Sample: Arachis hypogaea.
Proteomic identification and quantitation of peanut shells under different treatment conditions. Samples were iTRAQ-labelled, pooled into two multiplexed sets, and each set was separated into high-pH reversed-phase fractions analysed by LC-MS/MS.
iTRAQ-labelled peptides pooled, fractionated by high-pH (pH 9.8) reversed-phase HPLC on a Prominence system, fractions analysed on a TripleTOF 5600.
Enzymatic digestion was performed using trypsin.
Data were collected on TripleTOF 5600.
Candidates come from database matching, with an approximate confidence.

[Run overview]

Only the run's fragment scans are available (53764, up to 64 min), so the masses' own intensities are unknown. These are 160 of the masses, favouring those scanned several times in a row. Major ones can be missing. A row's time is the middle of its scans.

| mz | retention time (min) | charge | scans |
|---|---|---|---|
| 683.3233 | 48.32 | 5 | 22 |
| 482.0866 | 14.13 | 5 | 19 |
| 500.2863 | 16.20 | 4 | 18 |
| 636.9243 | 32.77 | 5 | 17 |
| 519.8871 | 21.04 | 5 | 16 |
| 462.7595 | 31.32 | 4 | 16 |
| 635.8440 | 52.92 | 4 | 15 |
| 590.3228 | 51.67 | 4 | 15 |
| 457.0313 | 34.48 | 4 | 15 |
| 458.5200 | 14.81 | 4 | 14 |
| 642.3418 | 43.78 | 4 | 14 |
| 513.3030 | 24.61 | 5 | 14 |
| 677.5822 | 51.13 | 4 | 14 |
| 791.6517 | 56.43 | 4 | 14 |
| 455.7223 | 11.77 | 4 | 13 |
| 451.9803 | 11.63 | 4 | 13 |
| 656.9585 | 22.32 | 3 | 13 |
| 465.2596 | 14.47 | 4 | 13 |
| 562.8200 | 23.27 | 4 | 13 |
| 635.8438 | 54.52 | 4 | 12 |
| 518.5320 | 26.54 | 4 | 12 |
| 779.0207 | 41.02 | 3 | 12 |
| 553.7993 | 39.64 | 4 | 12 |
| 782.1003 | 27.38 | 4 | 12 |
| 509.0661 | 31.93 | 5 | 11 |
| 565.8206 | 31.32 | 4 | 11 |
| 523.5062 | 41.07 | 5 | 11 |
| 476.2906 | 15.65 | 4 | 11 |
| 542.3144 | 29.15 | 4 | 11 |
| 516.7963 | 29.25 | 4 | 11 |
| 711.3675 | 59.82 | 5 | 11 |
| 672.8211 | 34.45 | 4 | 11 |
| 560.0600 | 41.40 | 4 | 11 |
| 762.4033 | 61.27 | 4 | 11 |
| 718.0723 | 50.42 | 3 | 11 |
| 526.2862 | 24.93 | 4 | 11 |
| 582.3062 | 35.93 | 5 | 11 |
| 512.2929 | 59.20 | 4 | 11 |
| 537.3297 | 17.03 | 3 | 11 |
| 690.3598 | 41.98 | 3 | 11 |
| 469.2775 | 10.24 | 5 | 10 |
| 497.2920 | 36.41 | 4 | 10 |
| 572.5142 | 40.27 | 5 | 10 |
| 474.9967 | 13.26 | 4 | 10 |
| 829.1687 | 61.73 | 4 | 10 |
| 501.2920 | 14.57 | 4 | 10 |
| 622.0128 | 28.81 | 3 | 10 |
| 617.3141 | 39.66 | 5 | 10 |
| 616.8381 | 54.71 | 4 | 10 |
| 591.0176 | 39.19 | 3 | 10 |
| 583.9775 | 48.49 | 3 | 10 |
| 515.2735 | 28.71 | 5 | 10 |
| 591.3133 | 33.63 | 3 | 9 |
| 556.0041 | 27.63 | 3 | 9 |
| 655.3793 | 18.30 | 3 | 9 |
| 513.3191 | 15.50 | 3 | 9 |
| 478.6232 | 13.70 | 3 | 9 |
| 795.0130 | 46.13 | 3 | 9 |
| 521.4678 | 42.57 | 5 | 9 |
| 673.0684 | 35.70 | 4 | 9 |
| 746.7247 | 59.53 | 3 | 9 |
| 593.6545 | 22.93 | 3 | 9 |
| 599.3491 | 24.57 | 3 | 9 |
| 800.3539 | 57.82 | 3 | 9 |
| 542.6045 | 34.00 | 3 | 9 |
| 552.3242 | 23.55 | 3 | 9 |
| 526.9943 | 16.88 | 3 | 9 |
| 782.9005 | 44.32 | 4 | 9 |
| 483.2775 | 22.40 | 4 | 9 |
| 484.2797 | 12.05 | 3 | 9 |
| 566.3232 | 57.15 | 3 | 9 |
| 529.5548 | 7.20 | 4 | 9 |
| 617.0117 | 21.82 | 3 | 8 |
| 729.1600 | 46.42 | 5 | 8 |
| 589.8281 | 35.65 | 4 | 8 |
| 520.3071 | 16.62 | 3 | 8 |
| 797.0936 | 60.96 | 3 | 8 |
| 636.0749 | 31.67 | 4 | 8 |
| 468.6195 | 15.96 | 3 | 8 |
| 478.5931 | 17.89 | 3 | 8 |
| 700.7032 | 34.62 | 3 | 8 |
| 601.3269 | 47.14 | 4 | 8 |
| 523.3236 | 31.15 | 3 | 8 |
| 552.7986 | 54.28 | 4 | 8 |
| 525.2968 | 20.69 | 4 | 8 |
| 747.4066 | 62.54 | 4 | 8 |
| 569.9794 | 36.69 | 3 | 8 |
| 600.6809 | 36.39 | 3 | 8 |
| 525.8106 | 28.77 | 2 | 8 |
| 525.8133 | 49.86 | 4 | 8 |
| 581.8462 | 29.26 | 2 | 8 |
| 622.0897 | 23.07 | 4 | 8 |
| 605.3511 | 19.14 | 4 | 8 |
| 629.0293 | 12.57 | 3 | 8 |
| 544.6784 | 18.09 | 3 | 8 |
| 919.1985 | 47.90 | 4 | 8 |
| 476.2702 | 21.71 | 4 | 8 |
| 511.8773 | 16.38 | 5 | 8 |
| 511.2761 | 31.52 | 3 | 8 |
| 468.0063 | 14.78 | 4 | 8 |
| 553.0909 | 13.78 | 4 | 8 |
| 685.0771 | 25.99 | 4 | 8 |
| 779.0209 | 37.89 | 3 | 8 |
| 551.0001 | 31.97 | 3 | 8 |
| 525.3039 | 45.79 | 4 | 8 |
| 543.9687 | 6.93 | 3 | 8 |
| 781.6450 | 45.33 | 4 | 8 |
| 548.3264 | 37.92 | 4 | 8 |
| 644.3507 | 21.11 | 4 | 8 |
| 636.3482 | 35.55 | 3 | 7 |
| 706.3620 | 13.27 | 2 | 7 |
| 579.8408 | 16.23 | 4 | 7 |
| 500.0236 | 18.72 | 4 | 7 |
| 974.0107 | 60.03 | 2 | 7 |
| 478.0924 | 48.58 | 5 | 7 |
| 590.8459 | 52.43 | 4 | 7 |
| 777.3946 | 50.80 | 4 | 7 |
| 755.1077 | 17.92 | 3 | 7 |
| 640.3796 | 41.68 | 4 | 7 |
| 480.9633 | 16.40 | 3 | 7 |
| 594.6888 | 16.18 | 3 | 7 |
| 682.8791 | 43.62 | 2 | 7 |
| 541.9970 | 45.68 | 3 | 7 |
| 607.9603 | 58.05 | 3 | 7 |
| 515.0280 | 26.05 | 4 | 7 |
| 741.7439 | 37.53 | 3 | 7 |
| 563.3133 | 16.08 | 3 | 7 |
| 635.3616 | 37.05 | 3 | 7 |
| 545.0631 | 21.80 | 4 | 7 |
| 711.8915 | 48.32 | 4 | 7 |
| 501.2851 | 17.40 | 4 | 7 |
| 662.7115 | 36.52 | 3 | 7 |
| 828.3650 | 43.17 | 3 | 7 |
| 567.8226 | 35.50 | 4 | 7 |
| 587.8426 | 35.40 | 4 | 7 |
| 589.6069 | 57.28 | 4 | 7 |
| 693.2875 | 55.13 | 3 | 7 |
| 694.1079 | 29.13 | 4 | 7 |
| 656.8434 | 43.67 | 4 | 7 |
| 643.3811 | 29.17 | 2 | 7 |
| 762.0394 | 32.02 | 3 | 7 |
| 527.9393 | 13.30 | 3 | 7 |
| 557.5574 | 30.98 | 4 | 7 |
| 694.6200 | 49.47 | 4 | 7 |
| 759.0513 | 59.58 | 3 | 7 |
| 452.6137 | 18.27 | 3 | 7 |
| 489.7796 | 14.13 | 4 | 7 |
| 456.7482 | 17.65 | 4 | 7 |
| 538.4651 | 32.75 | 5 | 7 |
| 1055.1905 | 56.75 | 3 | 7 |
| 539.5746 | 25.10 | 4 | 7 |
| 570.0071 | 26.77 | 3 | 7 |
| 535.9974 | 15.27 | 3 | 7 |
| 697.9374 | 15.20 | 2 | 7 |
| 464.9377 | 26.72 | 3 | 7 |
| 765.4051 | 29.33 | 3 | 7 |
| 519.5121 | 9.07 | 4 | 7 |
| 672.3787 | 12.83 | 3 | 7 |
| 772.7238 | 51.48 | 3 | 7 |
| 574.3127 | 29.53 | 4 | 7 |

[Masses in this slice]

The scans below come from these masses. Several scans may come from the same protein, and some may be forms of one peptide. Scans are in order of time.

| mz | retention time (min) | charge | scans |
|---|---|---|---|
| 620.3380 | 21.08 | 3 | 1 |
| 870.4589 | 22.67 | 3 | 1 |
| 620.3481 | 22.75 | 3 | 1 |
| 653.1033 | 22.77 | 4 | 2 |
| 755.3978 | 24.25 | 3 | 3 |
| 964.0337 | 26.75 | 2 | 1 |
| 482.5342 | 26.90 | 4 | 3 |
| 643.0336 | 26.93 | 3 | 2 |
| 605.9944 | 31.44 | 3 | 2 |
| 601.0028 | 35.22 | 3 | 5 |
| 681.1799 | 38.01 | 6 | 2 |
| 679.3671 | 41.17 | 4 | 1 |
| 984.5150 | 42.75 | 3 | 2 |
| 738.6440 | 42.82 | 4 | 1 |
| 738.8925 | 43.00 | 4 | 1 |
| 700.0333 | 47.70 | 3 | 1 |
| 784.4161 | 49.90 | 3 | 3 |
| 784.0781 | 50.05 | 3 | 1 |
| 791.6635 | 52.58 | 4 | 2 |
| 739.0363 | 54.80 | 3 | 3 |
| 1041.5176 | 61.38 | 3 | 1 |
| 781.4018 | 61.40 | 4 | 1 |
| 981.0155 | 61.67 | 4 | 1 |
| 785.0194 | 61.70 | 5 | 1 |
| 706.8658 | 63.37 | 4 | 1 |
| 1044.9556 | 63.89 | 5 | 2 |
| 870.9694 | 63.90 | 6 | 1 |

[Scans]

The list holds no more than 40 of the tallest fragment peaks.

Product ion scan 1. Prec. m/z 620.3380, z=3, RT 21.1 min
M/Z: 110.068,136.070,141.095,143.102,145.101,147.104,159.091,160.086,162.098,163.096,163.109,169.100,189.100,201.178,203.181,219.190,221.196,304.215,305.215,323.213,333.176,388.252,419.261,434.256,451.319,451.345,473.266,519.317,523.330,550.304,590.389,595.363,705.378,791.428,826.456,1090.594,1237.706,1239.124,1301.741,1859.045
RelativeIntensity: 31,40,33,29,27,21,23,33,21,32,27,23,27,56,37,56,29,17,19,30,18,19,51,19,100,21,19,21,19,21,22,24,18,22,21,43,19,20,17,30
Assigned peaks: -
Peptide: unassigned

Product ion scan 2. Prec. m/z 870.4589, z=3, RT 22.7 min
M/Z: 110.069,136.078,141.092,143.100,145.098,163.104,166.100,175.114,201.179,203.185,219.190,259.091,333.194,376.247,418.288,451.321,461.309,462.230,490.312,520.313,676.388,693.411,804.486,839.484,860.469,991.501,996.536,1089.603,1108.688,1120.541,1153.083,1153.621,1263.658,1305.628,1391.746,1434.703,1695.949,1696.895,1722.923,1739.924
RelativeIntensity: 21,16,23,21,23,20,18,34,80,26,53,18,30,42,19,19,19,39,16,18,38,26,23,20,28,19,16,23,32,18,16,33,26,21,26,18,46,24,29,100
Assigned peaks: 333.194 [y3 +TGR], 462.230 [y4 +E], 860.469 [y8], 991.501 [y9 +M], 1120.541 [y10 +E], 1305.628 [y12 +GQ], 376.247 [b1 +(itraq8)-A], 520.313 [b3 +GS], 676.388 [b5 +VG], 1108.688 [b6 +K(itraq8)]
Peptide: (itraq8)-AGSVGK(itraq8)PVGQEMGILDETGR
Estimated probability: 90%
Source protein: Oxalate--CoA ligase (Ahy_A05g021966, A0A445CZ64)

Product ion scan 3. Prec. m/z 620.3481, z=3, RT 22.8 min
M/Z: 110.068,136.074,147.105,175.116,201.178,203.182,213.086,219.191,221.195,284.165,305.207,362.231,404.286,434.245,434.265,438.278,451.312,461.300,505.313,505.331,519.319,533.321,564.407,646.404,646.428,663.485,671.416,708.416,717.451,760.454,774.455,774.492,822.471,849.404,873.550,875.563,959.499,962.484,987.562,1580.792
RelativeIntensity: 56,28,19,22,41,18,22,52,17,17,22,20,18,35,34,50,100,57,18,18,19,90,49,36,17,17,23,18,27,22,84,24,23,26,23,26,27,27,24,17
Assigned peaks: 175.116 [y1 +R], 959.499 [y8], 362.231 [b1 +(itraq8)-G], 461.300 [b2 +V], 110.068 [immonium H]
Peptide: (itraq8)-GVPLTQHNLFSSVR
Estimated probability: 90%
Source protein: Oxalate--CoA ligase (Ahy_A05g021966, A0A445CZ64)

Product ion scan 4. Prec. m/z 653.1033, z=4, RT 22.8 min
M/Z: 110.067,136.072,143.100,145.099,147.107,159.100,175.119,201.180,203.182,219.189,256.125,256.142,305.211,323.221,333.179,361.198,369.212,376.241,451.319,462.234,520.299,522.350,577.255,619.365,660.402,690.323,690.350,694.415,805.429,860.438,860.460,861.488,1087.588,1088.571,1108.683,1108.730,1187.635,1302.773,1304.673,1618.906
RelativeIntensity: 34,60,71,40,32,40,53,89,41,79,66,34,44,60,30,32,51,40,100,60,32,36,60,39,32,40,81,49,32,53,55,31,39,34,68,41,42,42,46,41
The same neutral mass as scan 2, in a different charge state and at about the same time. Shared peaks include that scan's b1, b6 and y4.
Assigned peaks: 175.119 [y1 +R], 333.179 [y3 +TG], 462.234 [y4 +E], 577.255 [y5 +D], 690.350 [y6 +L], 860.438 [y8 +GI], 376.241 [b1 +(itraq8)-A], 520.299 [b3 +GS], 619.365 [b4 +V], 1108.683 [b6 +GK(itraq8)], 1618.906 [b11], 305.211 [intact tag]
Peptide: (itraq8)-AGSVGK(itraq8)PVGQEMGILDETGR
Estimated probability: 90%
Source protein: Oxalate--CoA ligase (Ahy_A05g021966, A0A445CZ64)

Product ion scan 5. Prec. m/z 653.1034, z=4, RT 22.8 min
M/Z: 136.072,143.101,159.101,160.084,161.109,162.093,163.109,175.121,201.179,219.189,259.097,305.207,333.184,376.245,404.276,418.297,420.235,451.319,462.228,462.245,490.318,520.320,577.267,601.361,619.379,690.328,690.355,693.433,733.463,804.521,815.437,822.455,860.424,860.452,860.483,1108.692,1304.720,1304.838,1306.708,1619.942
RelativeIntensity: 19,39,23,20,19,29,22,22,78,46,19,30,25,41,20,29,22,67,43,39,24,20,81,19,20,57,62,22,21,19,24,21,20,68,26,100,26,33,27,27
The same precursor as scan 4 and at about the same time. Shared peaks include that scan's b4, b6, y1, y3, y4, y5, y6 and y8.
Assigned peaks: 175.121 [y1 +R], 333.184 [y3 +TG], 462.228 [y4 +E], 577.267 [y5 +D], 690.355 [y6 +L], 860.452 [y8 +GI], 376.245 [b1 +(itraq8)-A], 619.379 [b4 +GSV], 1108.692 [b6 +GK(itraq8)], 1304.838 [b8 +PV], 601.361 [b4-H2O]
Peptide: (itraq8)-AGSVGK(itraq8)PVGQEMGILDETGR
Estimated probability: 99%
Source protein: Oxalate--CoA ligase (Ahy_A05g021966, A0A445CZ64)

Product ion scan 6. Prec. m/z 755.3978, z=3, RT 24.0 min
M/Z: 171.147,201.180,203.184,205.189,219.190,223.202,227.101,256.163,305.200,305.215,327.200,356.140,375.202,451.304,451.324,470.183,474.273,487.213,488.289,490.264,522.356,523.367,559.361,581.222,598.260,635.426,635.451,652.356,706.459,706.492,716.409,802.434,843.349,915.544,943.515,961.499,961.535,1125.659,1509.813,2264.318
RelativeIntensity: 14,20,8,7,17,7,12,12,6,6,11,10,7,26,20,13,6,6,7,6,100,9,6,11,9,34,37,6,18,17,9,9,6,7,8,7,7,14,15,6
Assigned peaks: 451.324 [y1 +K(itraq8)], 522.356 [y2 +A], 635.451 [y3 +I], 652.356 [y9^2], 256.163 [b3 +VVG], 327.200 [b4 +A], 474.273 [b5 +F], 716.409 [b7 +LE], 961.499 [b10 +SGT], 171.147 [a2], 375.202 [int VGAF], 305.215 [intact tag]
Peptide: VVGAFLESGTPEENQAIAK(itraq8)
Estimated probability: 90%
Source protein: monodehydroascorbate reductase (NADH) (Ahy_A02g005596, A0A445E7N6)

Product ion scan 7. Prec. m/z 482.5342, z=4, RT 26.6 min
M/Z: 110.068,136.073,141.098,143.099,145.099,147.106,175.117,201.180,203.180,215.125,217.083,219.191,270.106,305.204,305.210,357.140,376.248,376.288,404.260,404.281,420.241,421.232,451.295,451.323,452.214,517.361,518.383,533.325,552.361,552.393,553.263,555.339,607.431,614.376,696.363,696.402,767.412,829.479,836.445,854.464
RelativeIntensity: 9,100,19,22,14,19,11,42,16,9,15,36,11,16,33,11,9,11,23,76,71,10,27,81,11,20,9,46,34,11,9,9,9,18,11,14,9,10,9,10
Assigned peaks: 451.323 [y1 +K(itraq8)], 552.361 [y2 +T], 404.281 [b1 +(itraq8)-V], 517.361 [b2 +L], 376.288 [a1], 270.106 [int PDG], 357.140 [int PDGS]
Peptide: (itraq8)-VLPDGSLM(ox)EITK(itraq8)
Estimated probability: 90%
Source protein: Enoyl-[acyl-carrier-protein] reductase [NADH], chloroplastic (ENR1-3, D8KXZ8)

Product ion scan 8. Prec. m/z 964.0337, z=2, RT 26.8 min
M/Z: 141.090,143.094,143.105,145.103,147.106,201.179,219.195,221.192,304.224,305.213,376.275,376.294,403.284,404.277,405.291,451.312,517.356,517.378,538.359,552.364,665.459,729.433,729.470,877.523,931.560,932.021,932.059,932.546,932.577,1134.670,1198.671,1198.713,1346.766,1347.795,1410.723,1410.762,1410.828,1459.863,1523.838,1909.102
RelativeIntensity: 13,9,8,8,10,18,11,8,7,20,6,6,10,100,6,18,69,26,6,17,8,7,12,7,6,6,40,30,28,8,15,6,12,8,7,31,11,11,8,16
Same neutral mass as scan 7, at another charge and at about the same time. Shared peaks include scan 7's b1, b2, y1 and y2.
Assigned peaks: 451.312 [y1 +K(itraq8)], 552.364 [y2 +T], 665.459 [y3 +I], 1198.671 [y8], 1410.762 [y10 +PD], 1523.838 [y11 +L], 404.277 [b1 +(itraq8)-V], 517.356 [b2 +L], 729.433 [b4 +PD], 877.523 [y5-CH4SO], 1134.670 [y8-CH4SO], 932.059 [precursor-CH4SO^2], 305.213 [intact tag]
Peptide: (itraq8)-VLPDGSLM(ox)EITK(itraq8)
Estimated probability: 99%
Source protein: Enoyl-[acyl-carrier-protein] reductase [NADH], chloroplastic (ENR1-3, D8KXZ8)

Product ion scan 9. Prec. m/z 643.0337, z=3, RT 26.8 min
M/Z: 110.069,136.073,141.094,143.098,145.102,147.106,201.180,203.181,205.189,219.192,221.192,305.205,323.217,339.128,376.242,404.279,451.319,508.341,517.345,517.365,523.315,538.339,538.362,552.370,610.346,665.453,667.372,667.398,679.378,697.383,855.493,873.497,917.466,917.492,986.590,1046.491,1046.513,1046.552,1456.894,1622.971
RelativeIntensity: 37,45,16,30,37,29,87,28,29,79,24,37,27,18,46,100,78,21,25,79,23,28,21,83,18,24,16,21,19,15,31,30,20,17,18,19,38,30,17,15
The same neutral mass as scan 8, at another charge and at about the same time. Recurring here: scan 8's b1, b2, y1, y2 and y3.
Assigned peaks: 451.319 [y1 +K(itraq8)], 552.370 [y2 +T], 665.453 [y3 +I], 404.279 [b1 +(itraq8)-V], 517.365 [b2 +L], 873.497 [b6], 986.590 [b7 +L], 855.493 [b6-H2O]
Peptide: (itraq8)-VLPDGSLM(ox)EITK(itraq8)
Estimated probability: 99%
Source protein: Enoyl-[acyl-carrier-protein] reductase [NADH], chloroplastic (ENR1-3, D8KXZ8)
Looks chimeric with: (itraq8)-AFSSYGEIVESK(itraq8), 3+, precursor 642.35. Ions: 667.398 [y3], 697.383 [b4], 917.466 [b6], 1046.513 [b7]

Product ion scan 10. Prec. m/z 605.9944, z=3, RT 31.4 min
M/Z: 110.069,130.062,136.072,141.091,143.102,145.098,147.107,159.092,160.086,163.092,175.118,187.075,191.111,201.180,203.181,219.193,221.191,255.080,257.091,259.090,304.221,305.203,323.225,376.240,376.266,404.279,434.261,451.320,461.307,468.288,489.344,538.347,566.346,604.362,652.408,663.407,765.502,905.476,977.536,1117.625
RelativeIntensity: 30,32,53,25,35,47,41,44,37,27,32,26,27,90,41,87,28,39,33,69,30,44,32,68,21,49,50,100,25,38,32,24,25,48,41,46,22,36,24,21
Assigned peaks: 451.320 [y1 +K(itraq8)], 566.346 [y2 +D], 663.407 [y3 +P], 489.344 [b2 +(itraq8)-AI], 604.362 [b3 +D], 905.476 [b5 +WD], 159.092 [immonium W]
Peptide: (itraq8)-AIDWDTFPDK(itraq8)
Estimated probability: 99%
Source protein: Alpha-1,4 glucan phosphorylase (Ahy_A03g010843, A0A445DNP8)

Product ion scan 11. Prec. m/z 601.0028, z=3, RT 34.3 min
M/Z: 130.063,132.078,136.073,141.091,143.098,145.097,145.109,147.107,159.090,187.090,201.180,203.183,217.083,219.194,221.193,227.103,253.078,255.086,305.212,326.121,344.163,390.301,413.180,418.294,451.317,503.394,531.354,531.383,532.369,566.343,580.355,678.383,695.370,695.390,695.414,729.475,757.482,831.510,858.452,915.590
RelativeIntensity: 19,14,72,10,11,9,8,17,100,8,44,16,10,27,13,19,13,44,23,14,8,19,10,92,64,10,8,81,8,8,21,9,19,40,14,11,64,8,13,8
Assigned peaks: 451.317 [y1 +K(itraq8)], 580.355 [y2 +E], 695.390 [y3 +N(deam)], 858.452 [y4 +Y], 418.294 [b1 +(itraq8)-L], 531.383 [b2 +L], 757.482 [b4 +PE], 390.301 [a1], 503.394 [a2], 227.103 [int PE], 413.180 [int PEW], 136.073 [immonium Y], 159.090 [immonium W], 305.212 [intact tag]
Peptide: (itraq8)-LLPEWYN(deam)EK(itraq8)
Estimated probability: 99%
Source protein: monodehydroascorbate reductase (NADH) (Ahy_A02g005596, A0A445E7N6)

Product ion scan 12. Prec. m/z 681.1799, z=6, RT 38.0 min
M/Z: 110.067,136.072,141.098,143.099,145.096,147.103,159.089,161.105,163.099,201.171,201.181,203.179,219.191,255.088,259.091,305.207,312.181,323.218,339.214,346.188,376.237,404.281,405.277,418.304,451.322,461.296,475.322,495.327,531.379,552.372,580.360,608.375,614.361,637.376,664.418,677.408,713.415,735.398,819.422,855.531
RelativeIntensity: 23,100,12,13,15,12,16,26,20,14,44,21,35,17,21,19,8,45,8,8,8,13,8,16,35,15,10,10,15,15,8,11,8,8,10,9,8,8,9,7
Assigned peaks: -
Peptide: no confident match

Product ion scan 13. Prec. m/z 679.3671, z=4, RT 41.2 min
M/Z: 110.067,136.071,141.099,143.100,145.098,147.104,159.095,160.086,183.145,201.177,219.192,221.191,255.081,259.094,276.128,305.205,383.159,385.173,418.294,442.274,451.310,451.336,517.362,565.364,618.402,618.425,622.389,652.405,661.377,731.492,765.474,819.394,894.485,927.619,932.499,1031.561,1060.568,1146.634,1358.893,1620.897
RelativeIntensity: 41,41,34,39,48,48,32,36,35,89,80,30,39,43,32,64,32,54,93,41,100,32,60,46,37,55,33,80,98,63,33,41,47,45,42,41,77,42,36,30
Assigned peaks: 451.310 [y1 +K(itraq8)], 565.364 [y2 +N], 652.405 [y3 +S], 765.474 [y4 +L], 418.294 [b1 +(itraq8)-I], 661.377 [b3 +QD], 1060.568 [b7]
Peptide: (itraq8)-IQDINDGLFQESDVALSNK(itraq8)
Estimated probability: 90%
Source protein: Tim44-like domain-containing protein (Ahy_B06g081732, A0A444YLR5)

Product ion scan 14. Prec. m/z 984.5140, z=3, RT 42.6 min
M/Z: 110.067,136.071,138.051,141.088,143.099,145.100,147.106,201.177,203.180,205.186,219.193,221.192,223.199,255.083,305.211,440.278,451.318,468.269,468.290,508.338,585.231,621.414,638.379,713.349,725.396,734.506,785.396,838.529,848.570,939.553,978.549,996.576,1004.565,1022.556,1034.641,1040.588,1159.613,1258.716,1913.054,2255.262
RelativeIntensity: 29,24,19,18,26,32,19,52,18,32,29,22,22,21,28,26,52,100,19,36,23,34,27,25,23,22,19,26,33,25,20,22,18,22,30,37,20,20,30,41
Assigned peaks: 451.318 [y1 +K(itraq8)], 508.338 [y2 +G], 734.506 [y4 +IL], 468.269 [b1 +(itraq8)-Y], 638.379 [b3 +IG], 939.553 [b6 +SLT], 1040.588 [b7 +T], 440.278 [a1], 585.231 [int PPC(cam)TE], 305.211 [intact tag]
Peptide: (itraq8)-YIGSLTTPPC(cam)TEGVHWNILGK(itraq8)
Estimated probability: 90%
Source protein: Alpha-carbonic anhydrase domain-containing protein (Ahy_A02g005624, A0A445E7P8)

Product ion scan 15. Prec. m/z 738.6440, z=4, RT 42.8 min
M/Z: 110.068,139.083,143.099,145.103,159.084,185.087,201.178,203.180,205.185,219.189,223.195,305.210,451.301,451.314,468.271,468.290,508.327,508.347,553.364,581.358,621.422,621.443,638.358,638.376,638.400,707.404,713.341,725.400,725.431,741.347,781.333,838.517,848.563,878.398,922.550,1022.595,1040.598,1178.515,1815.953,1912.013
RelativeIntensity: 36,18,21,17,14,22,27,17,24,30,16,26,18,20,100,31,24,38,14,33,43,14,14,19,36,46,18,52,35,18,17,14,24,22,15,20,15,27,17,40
Same neutral mass as scan 14, in a different charge state and at about the same time. The peaks in common include scan 14's b1, b3, b7, y1 and y2.
Assigned peaks: 451.314 [y1 +K(itraq8)], 508.347 [y2 +G], 621.422 [y3 +L], 848.563 [y5 +NI], 1912.013 [y14], 468.271 [b1 +(itraq8)-Y], 581.358 [b2 +I], 638.376 [b3 +G], 725.400 [b4 +S], 1040.598 [b7 +LTT], 707.404 [b4-H2O], 1022.595 [b7-H2O], 553.364 [a2], 305.210 [intact tag]
Peptide: (itraq8)-YIGSLTTPPC(cam)TEGVHWNILGK(itraq8)
Estimated probability: 90%
Source protein: Alpha-carbonic anhydrase domain-containing protein (Ahy_A02g005624, A0A445E7P8)

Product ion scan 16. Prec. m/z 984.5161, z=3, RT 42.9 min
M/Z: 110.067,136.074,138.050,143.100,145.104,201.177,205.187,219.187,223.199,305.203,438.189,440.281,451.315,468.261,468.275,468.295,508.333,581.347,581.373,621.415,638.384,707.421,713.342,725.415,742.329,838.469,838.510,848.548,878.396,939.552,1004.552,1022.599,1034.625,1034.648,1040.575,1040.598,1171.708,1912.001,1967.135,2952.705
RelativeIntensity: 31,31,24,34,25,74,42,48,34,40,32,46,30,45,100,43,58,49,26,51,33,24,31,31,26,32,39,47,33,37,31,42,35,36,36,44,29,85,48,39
Same precursor as scan 14 and at about the same time. The peaks in common include scan 14's b1, b3, b6, b7, y1 and y2.
Assigned peaks: 451.315 [y1 +K(itraq8)], 508.333 [y2 +G], 621.415 [y3 +L], 848.548 [y5 +NI], 1034.625 [y6 +W], 1171.708 [y7 +H], 1912.001 [y14], 468.275 [b1 +(itraq8)-Y], 638.384 [b3 +IG], 725.415 [b4 +S], 838.510 [b5 +L], 939.552 [b6 +T], 1040.598 [b7 +T], 1022.599 [b7-H2O], 440.281 [a1], 438.189 [int HWN], 136.074 [immonium Y]
Peptide: (itraq8)-YIGSLTTPPC(cam)TEGVHWNILGK(itraq8)
Estimated probability: 99%
Source protein: Alpha-carbonic anhydrase domain-containing protein (Ahy_A02g005624, A0A445E7P8)

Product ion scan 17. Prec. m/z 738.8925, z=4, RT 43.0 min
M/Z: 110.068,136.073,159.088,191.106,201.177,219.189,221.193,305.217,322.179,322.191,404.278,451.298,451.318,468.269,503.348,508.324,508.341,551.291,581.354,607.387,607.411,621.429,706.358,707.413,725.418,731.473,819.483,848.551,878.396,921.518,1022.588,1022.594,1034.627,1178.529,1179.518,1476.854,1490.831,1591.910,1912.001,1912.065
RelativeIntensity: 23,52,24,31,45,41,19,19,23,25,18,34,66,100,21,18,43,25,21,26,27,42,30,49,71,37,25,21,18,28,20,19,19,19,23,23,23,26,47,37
Assigned peaks: 451.318 [y1 +K(itraq8)], 508.341 [y2 +G], 621.429 [y3 +L], 848.551 [y5 +NI], 1034.627 [y6 +W], 1912.001 [y14], 468.269 [b1 +(itraq8)-Y], 581.354 [b2 +I], 725.418 [b4 +GS], 707.413 [b4-H2O], 921.518 [b6-H2O], 1022.588 [b7-H2O], 136.073 [immonium Y]
Peptide: (itraq8)-YIGSLTTPPC(cam)TEGVHWNILGK(itraq8) via the M+1 peak
Estimated probability: 90%
Source protein: Alpha-carbonic anhydrase domain-containing protein (Ahy_A02g005624, A0A445E7P8)

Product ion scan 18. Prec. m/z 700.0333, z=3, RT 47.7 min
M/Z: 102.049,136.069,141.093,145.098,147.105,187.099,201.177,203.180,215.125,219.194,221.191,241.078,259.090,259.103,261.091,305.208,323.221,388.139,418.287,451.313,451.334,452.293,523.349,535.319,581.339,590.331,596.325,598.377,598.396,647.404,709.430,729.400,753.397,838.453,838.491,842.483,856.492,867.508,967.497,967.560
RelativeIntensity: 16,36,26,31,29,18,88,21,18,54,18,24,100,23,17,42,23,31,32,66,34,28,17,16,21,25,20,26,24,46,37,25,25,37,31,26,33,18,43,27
Assigned peaks: 451.313 [y1 +K(itraq8)], 598.396 [y2 +F], 596.325 [b3 +(itraq8)-FGS], 709.430 [b4 +L], 838.453 [b5 +E], 967.497 [b6 +E], 305.208 [intact tag]
Peptide: (itraq8)-FGSLEEFQEEFK(itraq8)
Estimated probability: 99%
Source protein: CHD3-type chromatin-remodeling factor PICKLE (Ahy_B10g104574, A0A444X676)

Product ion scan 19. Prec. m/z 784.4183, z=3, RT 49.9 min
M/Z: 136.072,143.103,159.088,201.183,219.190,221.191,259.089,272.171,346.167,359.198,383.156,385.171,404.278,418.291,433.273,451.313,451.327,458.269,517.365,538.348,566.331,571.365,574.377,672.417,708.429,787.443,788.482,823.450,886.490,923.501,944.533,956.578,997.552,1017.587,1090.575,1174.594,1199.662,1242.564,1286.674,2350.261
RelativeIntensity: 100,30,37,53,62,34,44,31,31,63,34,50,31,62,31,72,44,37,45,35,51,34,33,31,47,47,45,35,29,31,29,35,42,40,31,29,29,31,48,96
Assigned peaks: 359.198 [y3 +PSR], 458.269 [y4 +V], 571.365 [y5 +L], 708.429 [y6 +H], 823.450 [y7 +D], 1286.674 [y12], 418.291 [b1 +(itraq8)-L], 517.365 [b2 +V], 574.377 [b3 +G], 788.482 [b5 +VD], 2350.261 [precursor]
Peptide: (itraq8)-LVGVDYLSAAAYDHLVPSR via the M+1 peak
Estimated probability: 99%
Source protein: Cyclase family protein (Ahy_A09g042167, A0A445BEY7)

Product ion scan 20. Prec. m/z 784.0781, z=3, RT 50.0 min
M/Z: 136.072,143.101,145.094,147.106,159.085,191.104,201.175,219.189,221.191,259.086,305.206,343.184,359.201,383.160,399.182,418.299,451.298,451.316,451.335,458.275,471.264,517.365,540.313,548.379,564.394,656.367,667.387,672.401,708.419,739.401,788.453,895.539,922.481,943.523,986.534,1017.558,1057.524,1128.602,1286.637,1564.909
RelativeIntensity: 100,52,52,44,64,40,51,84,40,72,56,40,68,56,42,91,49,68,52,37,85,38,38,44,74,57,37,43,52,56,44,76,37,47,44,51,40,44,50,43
Assigned peaks: 359.201 [y3 +PSR], 458.275 [y4 +V], 708.419 [y6 +HL], 1057.524 [y9 +AYD], 1128.602 [y10 +A], 1286.637 [y12 +SA], 418.299 [b1 +(itraq8)-L], 517.365 [b2 +V]
Peptide: (itraq8)-LVGVDYLSAAAYDHLVPSR
Estimated probability: 90%
Source protein: Cyclase family protein (Ahy_A09g042167, A0A445BEY7)

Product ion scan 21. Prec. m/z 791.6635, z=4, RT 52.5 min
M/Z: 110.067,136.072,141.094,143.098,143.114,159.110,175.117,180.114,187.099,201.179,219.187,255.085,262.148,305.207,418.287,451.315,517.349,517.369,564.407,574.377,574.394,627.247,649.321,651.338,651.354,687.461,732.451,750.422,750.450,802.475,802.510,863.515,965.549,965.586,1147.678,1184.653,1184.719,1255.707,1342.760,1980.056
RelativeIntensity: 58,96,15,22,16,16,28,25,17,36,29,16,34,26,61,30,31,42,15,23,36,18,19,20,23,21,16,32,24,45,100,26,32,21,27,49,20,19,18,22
Assigned peaks: 175.117 [y1 +R], 262.148 [y2 +S], 651.338 [y5 +FLE], 750.422 [y6 +V], 863.515 [y7 +L], 1184.653 [y10 +PSH], 1255.707 [y11 +A], 517.369 [b2 +(itraq8)-LV], 574.394 [b3 +G], 687.461 [b4 +I], 802.510 [b5 +D], 965.549 [b6 +Y], 1980.056 [b16], 187.099 [y3-H2O^2], 1147.678 [b8-H2O]
Peptide: (itraq8)-LVGIDYLSVAAYDHSAPSHLVFLESR
Estimated probability: 90%
Source protein: Cyclase family protein (Ahy_A09g042167, A0A445BEY7)

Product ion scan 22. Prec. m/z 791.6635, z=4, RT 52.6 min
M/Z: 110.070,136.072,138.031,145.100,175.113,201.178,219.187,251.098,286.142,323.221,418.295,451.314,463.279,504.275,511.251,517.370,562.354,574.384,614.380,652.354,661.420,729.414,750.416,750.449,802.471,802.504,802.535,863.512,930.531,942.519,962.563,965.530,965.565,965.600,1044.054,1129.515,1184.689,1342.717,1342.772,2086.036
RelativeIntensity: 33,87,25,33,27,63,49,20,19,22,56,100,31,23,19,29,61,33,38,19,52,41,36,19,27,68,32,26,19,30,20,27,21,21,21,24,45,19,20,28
The same precursor as scan 21 and at about the same time. The peaks in common include that scan's b2, b3, b5, b6, y6 and y7.
Assigned peaks: 504.275 [y4], 750.416 [y6 +VF], 863.512 [y7 +L], 1342.717 [y12], 2086.036 [y19], 418.295 [b1 +(itraq8)-L], 517.370 [b2 +V], 574.384 [b3 +G], 802.504 [b5 +ID], 965.565 [b6 +Y], 286.142 [int GID], 110.070 [immonium H]
Peptide: (itraq8)-LVGIDYLSVAAYDHSAPSHLVFLESR
Estimated probability: 90%
Source protein: Cyclase family protein (Ahy_A09g042167, A0A445BEY7)

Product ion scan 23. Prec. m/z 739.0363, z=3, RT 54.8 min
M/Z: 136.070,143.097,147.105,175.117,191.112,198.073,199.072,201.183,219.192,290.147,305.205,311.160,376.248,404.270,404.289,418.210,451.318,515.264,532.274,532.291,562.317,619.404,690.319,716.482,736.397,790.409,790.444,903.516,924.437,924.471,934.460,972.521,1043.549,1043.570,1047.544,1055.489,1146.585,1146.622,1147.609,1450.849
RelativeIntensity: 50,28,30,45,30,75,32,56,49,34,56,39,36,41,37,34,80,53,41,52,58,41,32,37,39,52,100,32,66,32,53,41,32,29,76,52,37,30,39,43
Assigned peaks: 175.117 [y1 +R], 532.291 [y4 +PPY], 924.437 [y8], 1055.489 [y9 +M], 376.248 [b1 +(itraq8)-A], 562.317 [b3 +AD], 790.409 [b5 +LD], 903.516 [b6 +I], 418.210 [y3-NH3], 515.264 [y4-NH3], 972.521 [b7-H2O], 1043.570 [b8-H2O]
Peptide: (itraq8)-AADLDISAVMGMGFPPYR
Estimated probability: 90%
Source protein: Uncharacterized protein (Ahy_B01g055664, A0A445AWT5)

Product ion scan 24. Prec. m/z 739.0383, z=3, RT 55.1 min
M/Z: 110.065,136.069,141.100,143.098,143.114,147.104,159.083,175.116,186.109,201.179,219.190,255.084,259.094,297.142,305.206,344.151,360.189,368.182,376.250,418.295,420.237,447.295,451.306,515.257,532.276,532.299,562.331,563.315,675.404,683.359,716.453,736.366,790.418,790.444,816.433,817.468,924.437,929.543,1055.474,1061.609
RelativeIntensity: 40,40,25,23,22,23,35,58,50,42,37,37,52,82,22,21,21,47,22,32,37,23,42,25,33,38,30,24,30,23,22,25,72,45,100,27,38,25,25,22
The same precursor as scan 23 and at about the same time. Shared peaks include scan 23's b1, b5, y1, y8 and y9.
Assigned peaks: 175.116 [y1 +R], 736.366 [y6], 924.437 [y8 +GM], 1055.474 [y9 +M], 376.250 [b1 +(itraq8)-A], 447.295 [b2 +A], 675.404 [b4 +DL], 790.418 [b5 +D], 515.257 [y4-NH3]
Peptide: (itraq8)-AADLDISAVMGMGFPPYR
Estimated probability: 90%
Source protein: Uncharacterized protein (Ahy_B01g055664, A0A445AWT5)

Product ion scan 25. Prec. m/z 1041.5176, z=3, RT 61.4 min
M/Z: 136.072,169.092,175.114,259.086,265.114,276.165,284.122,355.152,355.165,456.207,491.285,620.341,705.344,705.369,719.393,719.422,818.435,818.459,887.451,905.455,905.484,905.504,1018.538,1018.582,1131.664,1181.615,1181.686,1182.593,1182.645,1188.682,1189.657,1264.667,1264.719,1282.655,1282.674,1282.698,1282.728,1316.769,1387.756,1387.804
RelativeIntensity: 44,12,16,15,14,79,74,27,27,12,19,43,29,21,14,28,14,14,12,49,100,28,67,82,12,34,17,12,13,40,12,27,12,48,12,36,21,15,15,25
Assigned peaks: 276.165 [y2 +TR], 705.344 [y6], 818.435 [y7 +L], 1387.756 [y13], 491.285 [b1 +(itraq8)-W], 620.341 [b2 +E], 719.393 [b3 +V], 905.455 [b5 +GE], 1018.538 [b6 +L], 1181.615 [b7 +Y], 1282.655 [b8 +T], 887.451 [b5-H2O], 1264.667 [b8-H2O], 284.122 [int PAD]
Peptide: (itraq8)-WEVGELYTPADAVAQGLISLSLNDTR
Estimated probability: 90%
Source protein: DUF1350 domain-containing protein (Ahy_A06g030629, A0A445CX02)

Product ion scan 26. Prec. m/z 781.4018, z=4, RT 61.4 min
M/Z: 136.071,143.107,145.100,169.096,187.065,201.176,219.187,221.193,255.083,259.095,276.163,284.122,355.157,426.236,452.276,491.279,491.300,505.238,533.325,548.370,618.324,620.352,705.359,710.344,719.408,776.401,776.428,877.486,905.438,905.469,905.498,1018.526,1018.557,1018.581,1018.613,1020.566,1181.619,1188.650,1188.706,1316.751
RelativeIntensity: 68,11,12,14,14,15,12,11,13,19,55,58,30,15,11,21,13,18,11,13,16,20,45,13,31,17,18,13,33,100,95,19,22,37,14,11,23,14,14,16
The same neutral mass as scan 25, in a different charge state and at about the same time. The peaks in common include that scan's b3, b5, b6, b7 and y6.
Assigned peaks: 505.238 [y4], 618.324 [y5 +L], 705.359 [y6 +S], 1188.650 [y11], 491.300 [b1 +(itraq8)-W], 719.408 [b3 +EV], 776.428 [b4 +G], 905.469 [b5 +E], 1018.557 [b6 +L], 1181.619 [b7 +Y]
Peptide: (itraq8)-WEVGELYTPADAVAQGLISLSLNDTR
Estimated probability: 90%
Source protein: DUF1350 domain-containing protein (Ahy_A06g030629, A0A445CX02)

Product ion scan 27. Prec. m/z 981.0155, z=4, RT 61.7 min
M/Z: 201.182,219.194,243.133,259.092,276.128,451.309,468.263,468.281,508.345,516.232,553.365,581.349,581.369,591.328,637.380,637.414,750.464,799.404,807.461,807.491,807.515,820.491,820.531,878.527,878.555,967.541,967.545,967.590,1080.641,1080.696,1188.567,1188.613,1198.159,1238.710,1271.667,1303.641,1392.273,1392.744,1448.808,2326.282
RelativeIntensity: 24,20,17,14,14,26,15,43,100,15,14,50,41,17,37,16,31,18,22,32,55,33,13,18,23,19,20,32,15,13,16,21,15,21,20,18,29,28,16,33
Assigned peaks: 508.345 [y2 +GK(itraq8)], 637.380 [y3 +E], 750.464 [y4 +L], 807.491 [y5 +G], 878.527 [y6 +A], 2326.282 [y18], 468.281 [b1 +(itraq8)-Y], 581.369 [b2 +L], 820.491 [b5 +PAA], 967.545 [b6 +F], 1080.641 [b7 +L], 1238.710 [b9 +TG], 1188.613 [b19-H2O^2], 553.365 [a2], 243.133 [int EL], 259.092 [int EE]
Peptide: (itraq8)-YLPAAFLTGELDPVTSREEFLELFAGLEGK(itraq8)
Estimated probability: 90%
Source protein: AB hydrolase-1 domain-containing protein (Ahy_B01g056895, A0A445AZS7)

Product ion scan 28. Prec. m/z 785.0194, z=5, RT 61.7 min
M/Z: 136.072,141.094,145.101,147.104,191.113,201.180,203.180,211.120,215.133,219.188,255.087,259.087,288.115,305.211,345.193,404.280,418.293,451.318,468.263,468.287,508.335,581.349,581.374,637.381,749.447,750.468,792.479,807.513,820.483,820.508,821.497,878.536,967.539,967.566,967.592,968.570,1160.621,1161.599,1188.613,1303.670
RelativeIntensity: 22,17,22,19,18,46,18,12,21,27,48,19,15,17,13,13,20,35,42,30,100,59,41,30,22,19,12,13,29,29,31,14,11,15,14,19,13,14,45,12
Same neutral mass as scan 27, in a different charge state and at about the same time. The peaks in common include scan 27's b5, b6, y2, y3, y4 and y6.
Assigned peaks: 451.318 [y1 +K(itraq8)], 508.335 [y2 +G], 637.381 [y3 +E], 750.468 [y4 +L], 878.536 [y6 +AG], 581.349 [b2 +(itraq8)-YL], 749.447 [b4 +PA], 820.483 [b5 +A], 967.566 [b6 +F], 1188.613 [b19-H2O^2], 305.211 [intact tag]
Peptide: (itraq8)-YLPAAFLTGELDPVTSREEFLELFAGLEGK(itraq8)
Estimated probability: 90%
Source protein: AB hydrolase-1 domain-containing protein (Ahy_B01g056895, A0A445AZS7)

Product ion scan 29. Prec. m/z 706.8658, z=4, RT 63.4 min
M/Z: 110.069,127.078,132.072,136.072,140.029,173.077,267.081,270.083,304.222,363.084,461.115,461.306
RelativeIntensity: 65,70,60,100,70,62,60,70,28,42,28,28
Assigned peaks: -
Peptide: no reliable match

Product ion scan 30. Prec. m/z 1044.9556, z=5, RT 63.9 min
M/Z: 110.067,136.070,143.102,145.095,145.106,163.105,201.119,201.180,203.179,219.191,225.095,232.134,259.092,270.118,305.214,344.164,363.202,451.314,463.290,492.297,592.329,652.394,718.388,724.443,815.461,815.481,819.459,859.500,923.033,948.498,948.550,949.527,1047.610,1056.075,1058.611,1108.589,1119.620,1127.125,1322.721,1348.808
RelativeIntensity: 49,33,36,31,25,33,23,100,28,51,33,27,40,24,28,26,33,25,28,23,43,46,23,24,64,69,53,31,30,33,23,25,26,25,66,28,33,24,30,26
Assigned peaks: 363.202 [y3 +TSR], 815.461 [y7], 1348.808 [y9 +TK(itraq8)], 724.443 [y10^2 +V], 923.033 [y14^2], 1058.611 [y17^2 +SLA], 1127.125 [y18^2 +H], 592.329 [b2 +(itraq8)-WT], 819.459 [b4 +VQ], 948.498 [b5 +E], 949.527 [y15-H2O^2], 463.290 [a1], 305.214 [intact tag]
Peptide: (itraq8)-WTVQEVAESVK(itraq8)EDFGTIDILVHSLANGPEVTK(itraq8)PLLETSR
Estimated probability: 90%
Source protein: Enoyl-[acyl-carrier-protein] reductase [NADH], chloroplastic (ENR1-3, D8KXZ8)

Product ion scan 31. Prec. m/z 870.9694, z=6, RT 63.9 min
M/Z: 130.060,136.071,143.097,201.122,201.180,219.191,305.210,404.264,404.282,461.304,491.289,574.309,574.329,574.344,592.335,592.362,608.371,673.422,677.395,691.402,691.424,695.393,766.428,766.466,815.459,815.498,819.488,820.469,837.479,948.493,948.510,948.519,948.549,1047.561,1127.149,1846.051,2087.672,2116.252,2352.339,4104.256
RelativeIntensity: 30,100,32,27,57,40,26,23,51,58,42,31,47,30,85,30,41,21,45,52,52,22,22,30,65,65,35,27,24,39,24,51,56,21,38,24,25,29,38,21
The same neutral mass as scan 30, at another charge and at about the same time. Shared peaks include that scan's b2, b5, y7 and y18^2.
Assigned peaks: 815.459 [y7], 837.479 [y12^2], 1127.149 [y18^2], 2352.339 [y19 +V], 2087.672 [y33^2], 491.289 [b1 +(itraq8)-W], 592.335 [b2 +T], 691.402 [b3 +V], 948.510 [b5 +QE], 1047.561 [b6 +V], 574.329 [b2-H2O], 305.210 [intact tag]
Peptide: (itraq8)-WTVQEVAESVK(itraq8)EDFGTIDILVHSLANGPEVTK(itraq8)PLLETSR
Estimated probability: 60%
Source protein: Enoyl-[acyl-carrier-protein] reductase [NADH], chloroplastic (ENR1-3, D8KXZ8), if the peptide is right

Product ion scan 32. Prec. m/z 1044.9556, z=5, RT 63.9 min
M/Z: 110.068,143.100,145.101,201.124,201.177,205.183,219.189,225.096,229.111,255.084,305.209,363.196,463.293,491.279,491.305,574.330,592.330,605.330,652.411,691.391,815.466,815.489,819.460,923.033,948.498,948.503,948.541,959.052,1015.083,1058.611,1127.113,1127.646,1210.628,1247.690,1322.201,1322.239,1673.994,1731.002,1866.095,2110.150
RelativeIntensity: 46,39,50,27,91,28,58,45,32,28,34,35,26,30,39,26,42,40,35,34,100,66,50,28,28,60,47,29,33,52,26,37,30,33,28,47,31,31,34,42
Same precursor as scan 30 and at about the same time. Shared peaks include scan 30's b2, b4, b5, y3, y7, y14^2, y17^2 and y18^2.
Assigned peaks: 363.196 [y3 +TSR], 605.330 [y5 +LE], 815.466 [y7 +PL], 1673.994 [y12], 1731.002 [y13 +G], 923.033 [y14^2 +N], 1015.083 [y16^2 +LA], 1058.611 [y17^2 +S], 1127.113 [y18^2 +H], 592.330 [b2 +(itraq8)-WT], 819.460 [b4 +VQ], 948.503 [b5 +E], 1866.095 [b11], 2110.150 [b13 +ED], 1322.201 [b18^2], 574.330 [b2-H2O], 463.293 [a1], 201.124 [int TV]
Peptide: (itraq8)-WTVQEVAESVK(itraq8)EDFGTIDILVHSLANGPEVTK(itraq8)PLLETSR
Estimated probability: 90%
Source protein: Enoyl-[acyl-carrier-protein] reductase [NADH], chloroplastic (ENR1-3, D8KXZ8)

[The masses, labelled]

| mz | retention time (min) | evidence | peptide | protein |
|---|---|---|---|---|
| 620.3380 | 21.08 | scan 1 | unknown | - |
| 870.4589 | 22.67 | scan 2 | (itraq8)-AGSVGK(itraq8)PVGQEMGILDETGR | Oxalate--CoA ligase (A0A445CZ64) |
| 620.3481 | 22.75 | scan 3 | (itraq8)-GVPLTQHNLFSSVR | Oxalate--CoA ligase (A0A445CZ64) |
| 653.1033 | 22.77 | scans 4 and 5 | (itraq8)-AGSVGK(itraq8)PVGQEMGILDETGR | Oxalate--CoA ligase (A0A445CZ64) |
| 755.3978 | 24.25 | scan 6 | VVGAFLESGTPEENQAIAK(itraq8) | monodehydroascorbate reductase (NADH) (A0A445E7N6) |
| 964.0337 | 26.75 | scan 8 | (itraq8)-VLPDGSLM(ox)EITK(itraq8) | ENR1-3 |
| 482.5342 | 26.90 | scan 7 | (itraq8)-VLPDGSLM(ox)EITK(itraq8) | ENR1-3 |
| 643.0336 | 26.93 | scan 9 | (itraq8)-VLPDGSLM(ox)EITK(itraq8) | ENR1-3 |
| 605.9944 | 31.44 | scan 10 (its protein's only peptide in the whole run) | (itraq8)-AIDWDTFPDK(itraq8) | Alpha-1,4 glucan phosphorylase (A0A445DNP8) (rests on one peptide) |
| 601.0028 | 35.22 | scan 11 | (itraq8)-LLPEWYN(deam)EK(itraq8) | monodehydroascorbate reductase (NADH) (A0A445E7N6) |
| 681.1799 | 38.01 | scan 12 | unknown | - |
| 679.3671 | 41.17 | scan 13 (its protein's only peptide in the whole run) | (itraq8)-IQDINDGLFQESDVALSNK(itraq8) | Tim44-like domain-containing protein (A0A444YLR5) (rests on one peptide) |
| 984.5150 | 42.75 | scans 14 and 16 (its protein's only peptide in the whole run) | (itraq8)-YIGSLTTPPC(cam)TEGVHWNILGK(itraq8) | Alpha-carbonic anhydrase domain-containing protein (A0A445E7P8) (rests on one peptide) |
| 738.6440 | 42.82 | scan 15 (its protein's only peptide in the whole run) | (itraq8)-YIGSLTTPPC(cam)TEGVHWNILGK(itraq8) | Alpha-carbonic anhydrase domain-containing protein (A0A445E7P8) (rests on one peptide) |
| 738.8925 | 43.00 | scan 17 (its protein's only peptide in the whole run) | (itraq8)-YIGSLTTPPC(cam)TEGVHWNILGK(itraq8) via the M+1 peak | Alpha-carbonic anhydrase domain-containing protein (A0A445E7P8) (rests on one peptide) |
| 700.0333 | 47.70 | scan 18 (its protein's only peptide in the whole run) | (itraq8)-FGSLEEFQEEFK(itraq8) | CHD3-type chromatin-remodeling factor PICKLE (A0A444X676) (rests on one peptide) |
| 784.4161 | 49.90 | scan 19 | (itraq8)-LVGVDYLSAAAYDHLVPSR via the M+1 peak | Cyclase family protein (A0A445BEY7) |
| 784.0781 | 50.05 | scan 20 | (itraq8)-LVGVDYLSAAAYDHLVPSR | Cyclase family protein (A0A445BEY7) |
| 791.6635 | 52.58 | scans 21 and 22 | (itraq8)-LVGIDYLSVAAYDHSAPSHLVFLESR | Cyclase family protein (A0A445BEY7) |
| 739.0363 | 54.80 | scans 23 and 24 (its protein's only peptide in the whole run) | (itraq8)-AADLDISAVMGMGFPPYR | Uncharacterized protein (A0A445AWT5) (rests on one peptide) |
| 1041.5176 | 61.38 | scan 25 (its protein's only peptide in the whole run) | (itraq8)-WEVGELYTPADAVAQGLISLSLNDTR | DUF1350 domain-containing protein (A0A445CX02) (rests on one peptide) |
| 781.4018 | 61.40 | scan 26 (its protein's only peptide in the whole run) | (itraq8)-WEVGELYTPADAVAQGLISLSLNDTR | DUF1350 domain-containing protein (A0A445CX02) (rests on one peptide) |
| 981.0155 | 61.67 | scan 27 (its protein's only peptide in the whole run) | (itraq8)-YLPAAFLTGELDPVTSREEFLELFAGLEGK(itraq8) | AB hydrolase-1 domain-containing protein (A0A445AZS7) (rests on one peptide) |
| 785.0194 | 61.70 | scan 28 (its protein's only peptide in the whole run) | (itraq8)-YLPAAFLTGELDPVTSREEFLELFAGLEGK(itraq8) | AB hydrolase-1 domain-containing protein (A0A445AZS7) (rests on one peptide) |
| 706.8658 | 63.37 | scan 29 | unknown | - |
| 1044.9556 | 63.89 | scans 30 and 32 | (itraq8)-WTVQEVAESVK(itraq8)EDFGTIDILVHSLANGPEVTK(itraq8)PLLETSR | ENR1-3 |
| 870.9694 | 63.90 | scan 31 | (itraq8)-WTVQEVAESVK(itraq8)EDFGTIDILVHSLANGPEVTK(itraq8)PLLETSR (uncertain) | ENR1-3, if the peptide is right |

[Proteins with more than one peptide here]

- Scans 2, 3, 4 and 5: 2 peptides of Oxalate--CoA ligase (Ahy_A05g021966, A0A445CZ64). These scans cover residues 194-207 and 349-368 of its 529 residues.
- Scans 6 and 11: 2 peptides of monodehydroascorbate reductase (NADH) (Ahy_A02g005596, A0A445E7N6). These scans cover residues 76-84 and 390-408 of its 433 residues.
- Scans 7, 8, 9, 30 and 32: 2 peptides of Enoyl-[acyl-carrier-protein] reductase [NADH], chloroplastic (ENR1-3, D8KXZ8). These scans cover residues 145-156 and 186-224 of its 389 residues. Scan 31 may belong here too.
- Scans 19, 20, 21 and 22: 2 peptides of Cyclase family protein (Ahy_A09g042167, A0A445BEY7). These scans cover residues 203-221 and 472-497 of its 572 residues.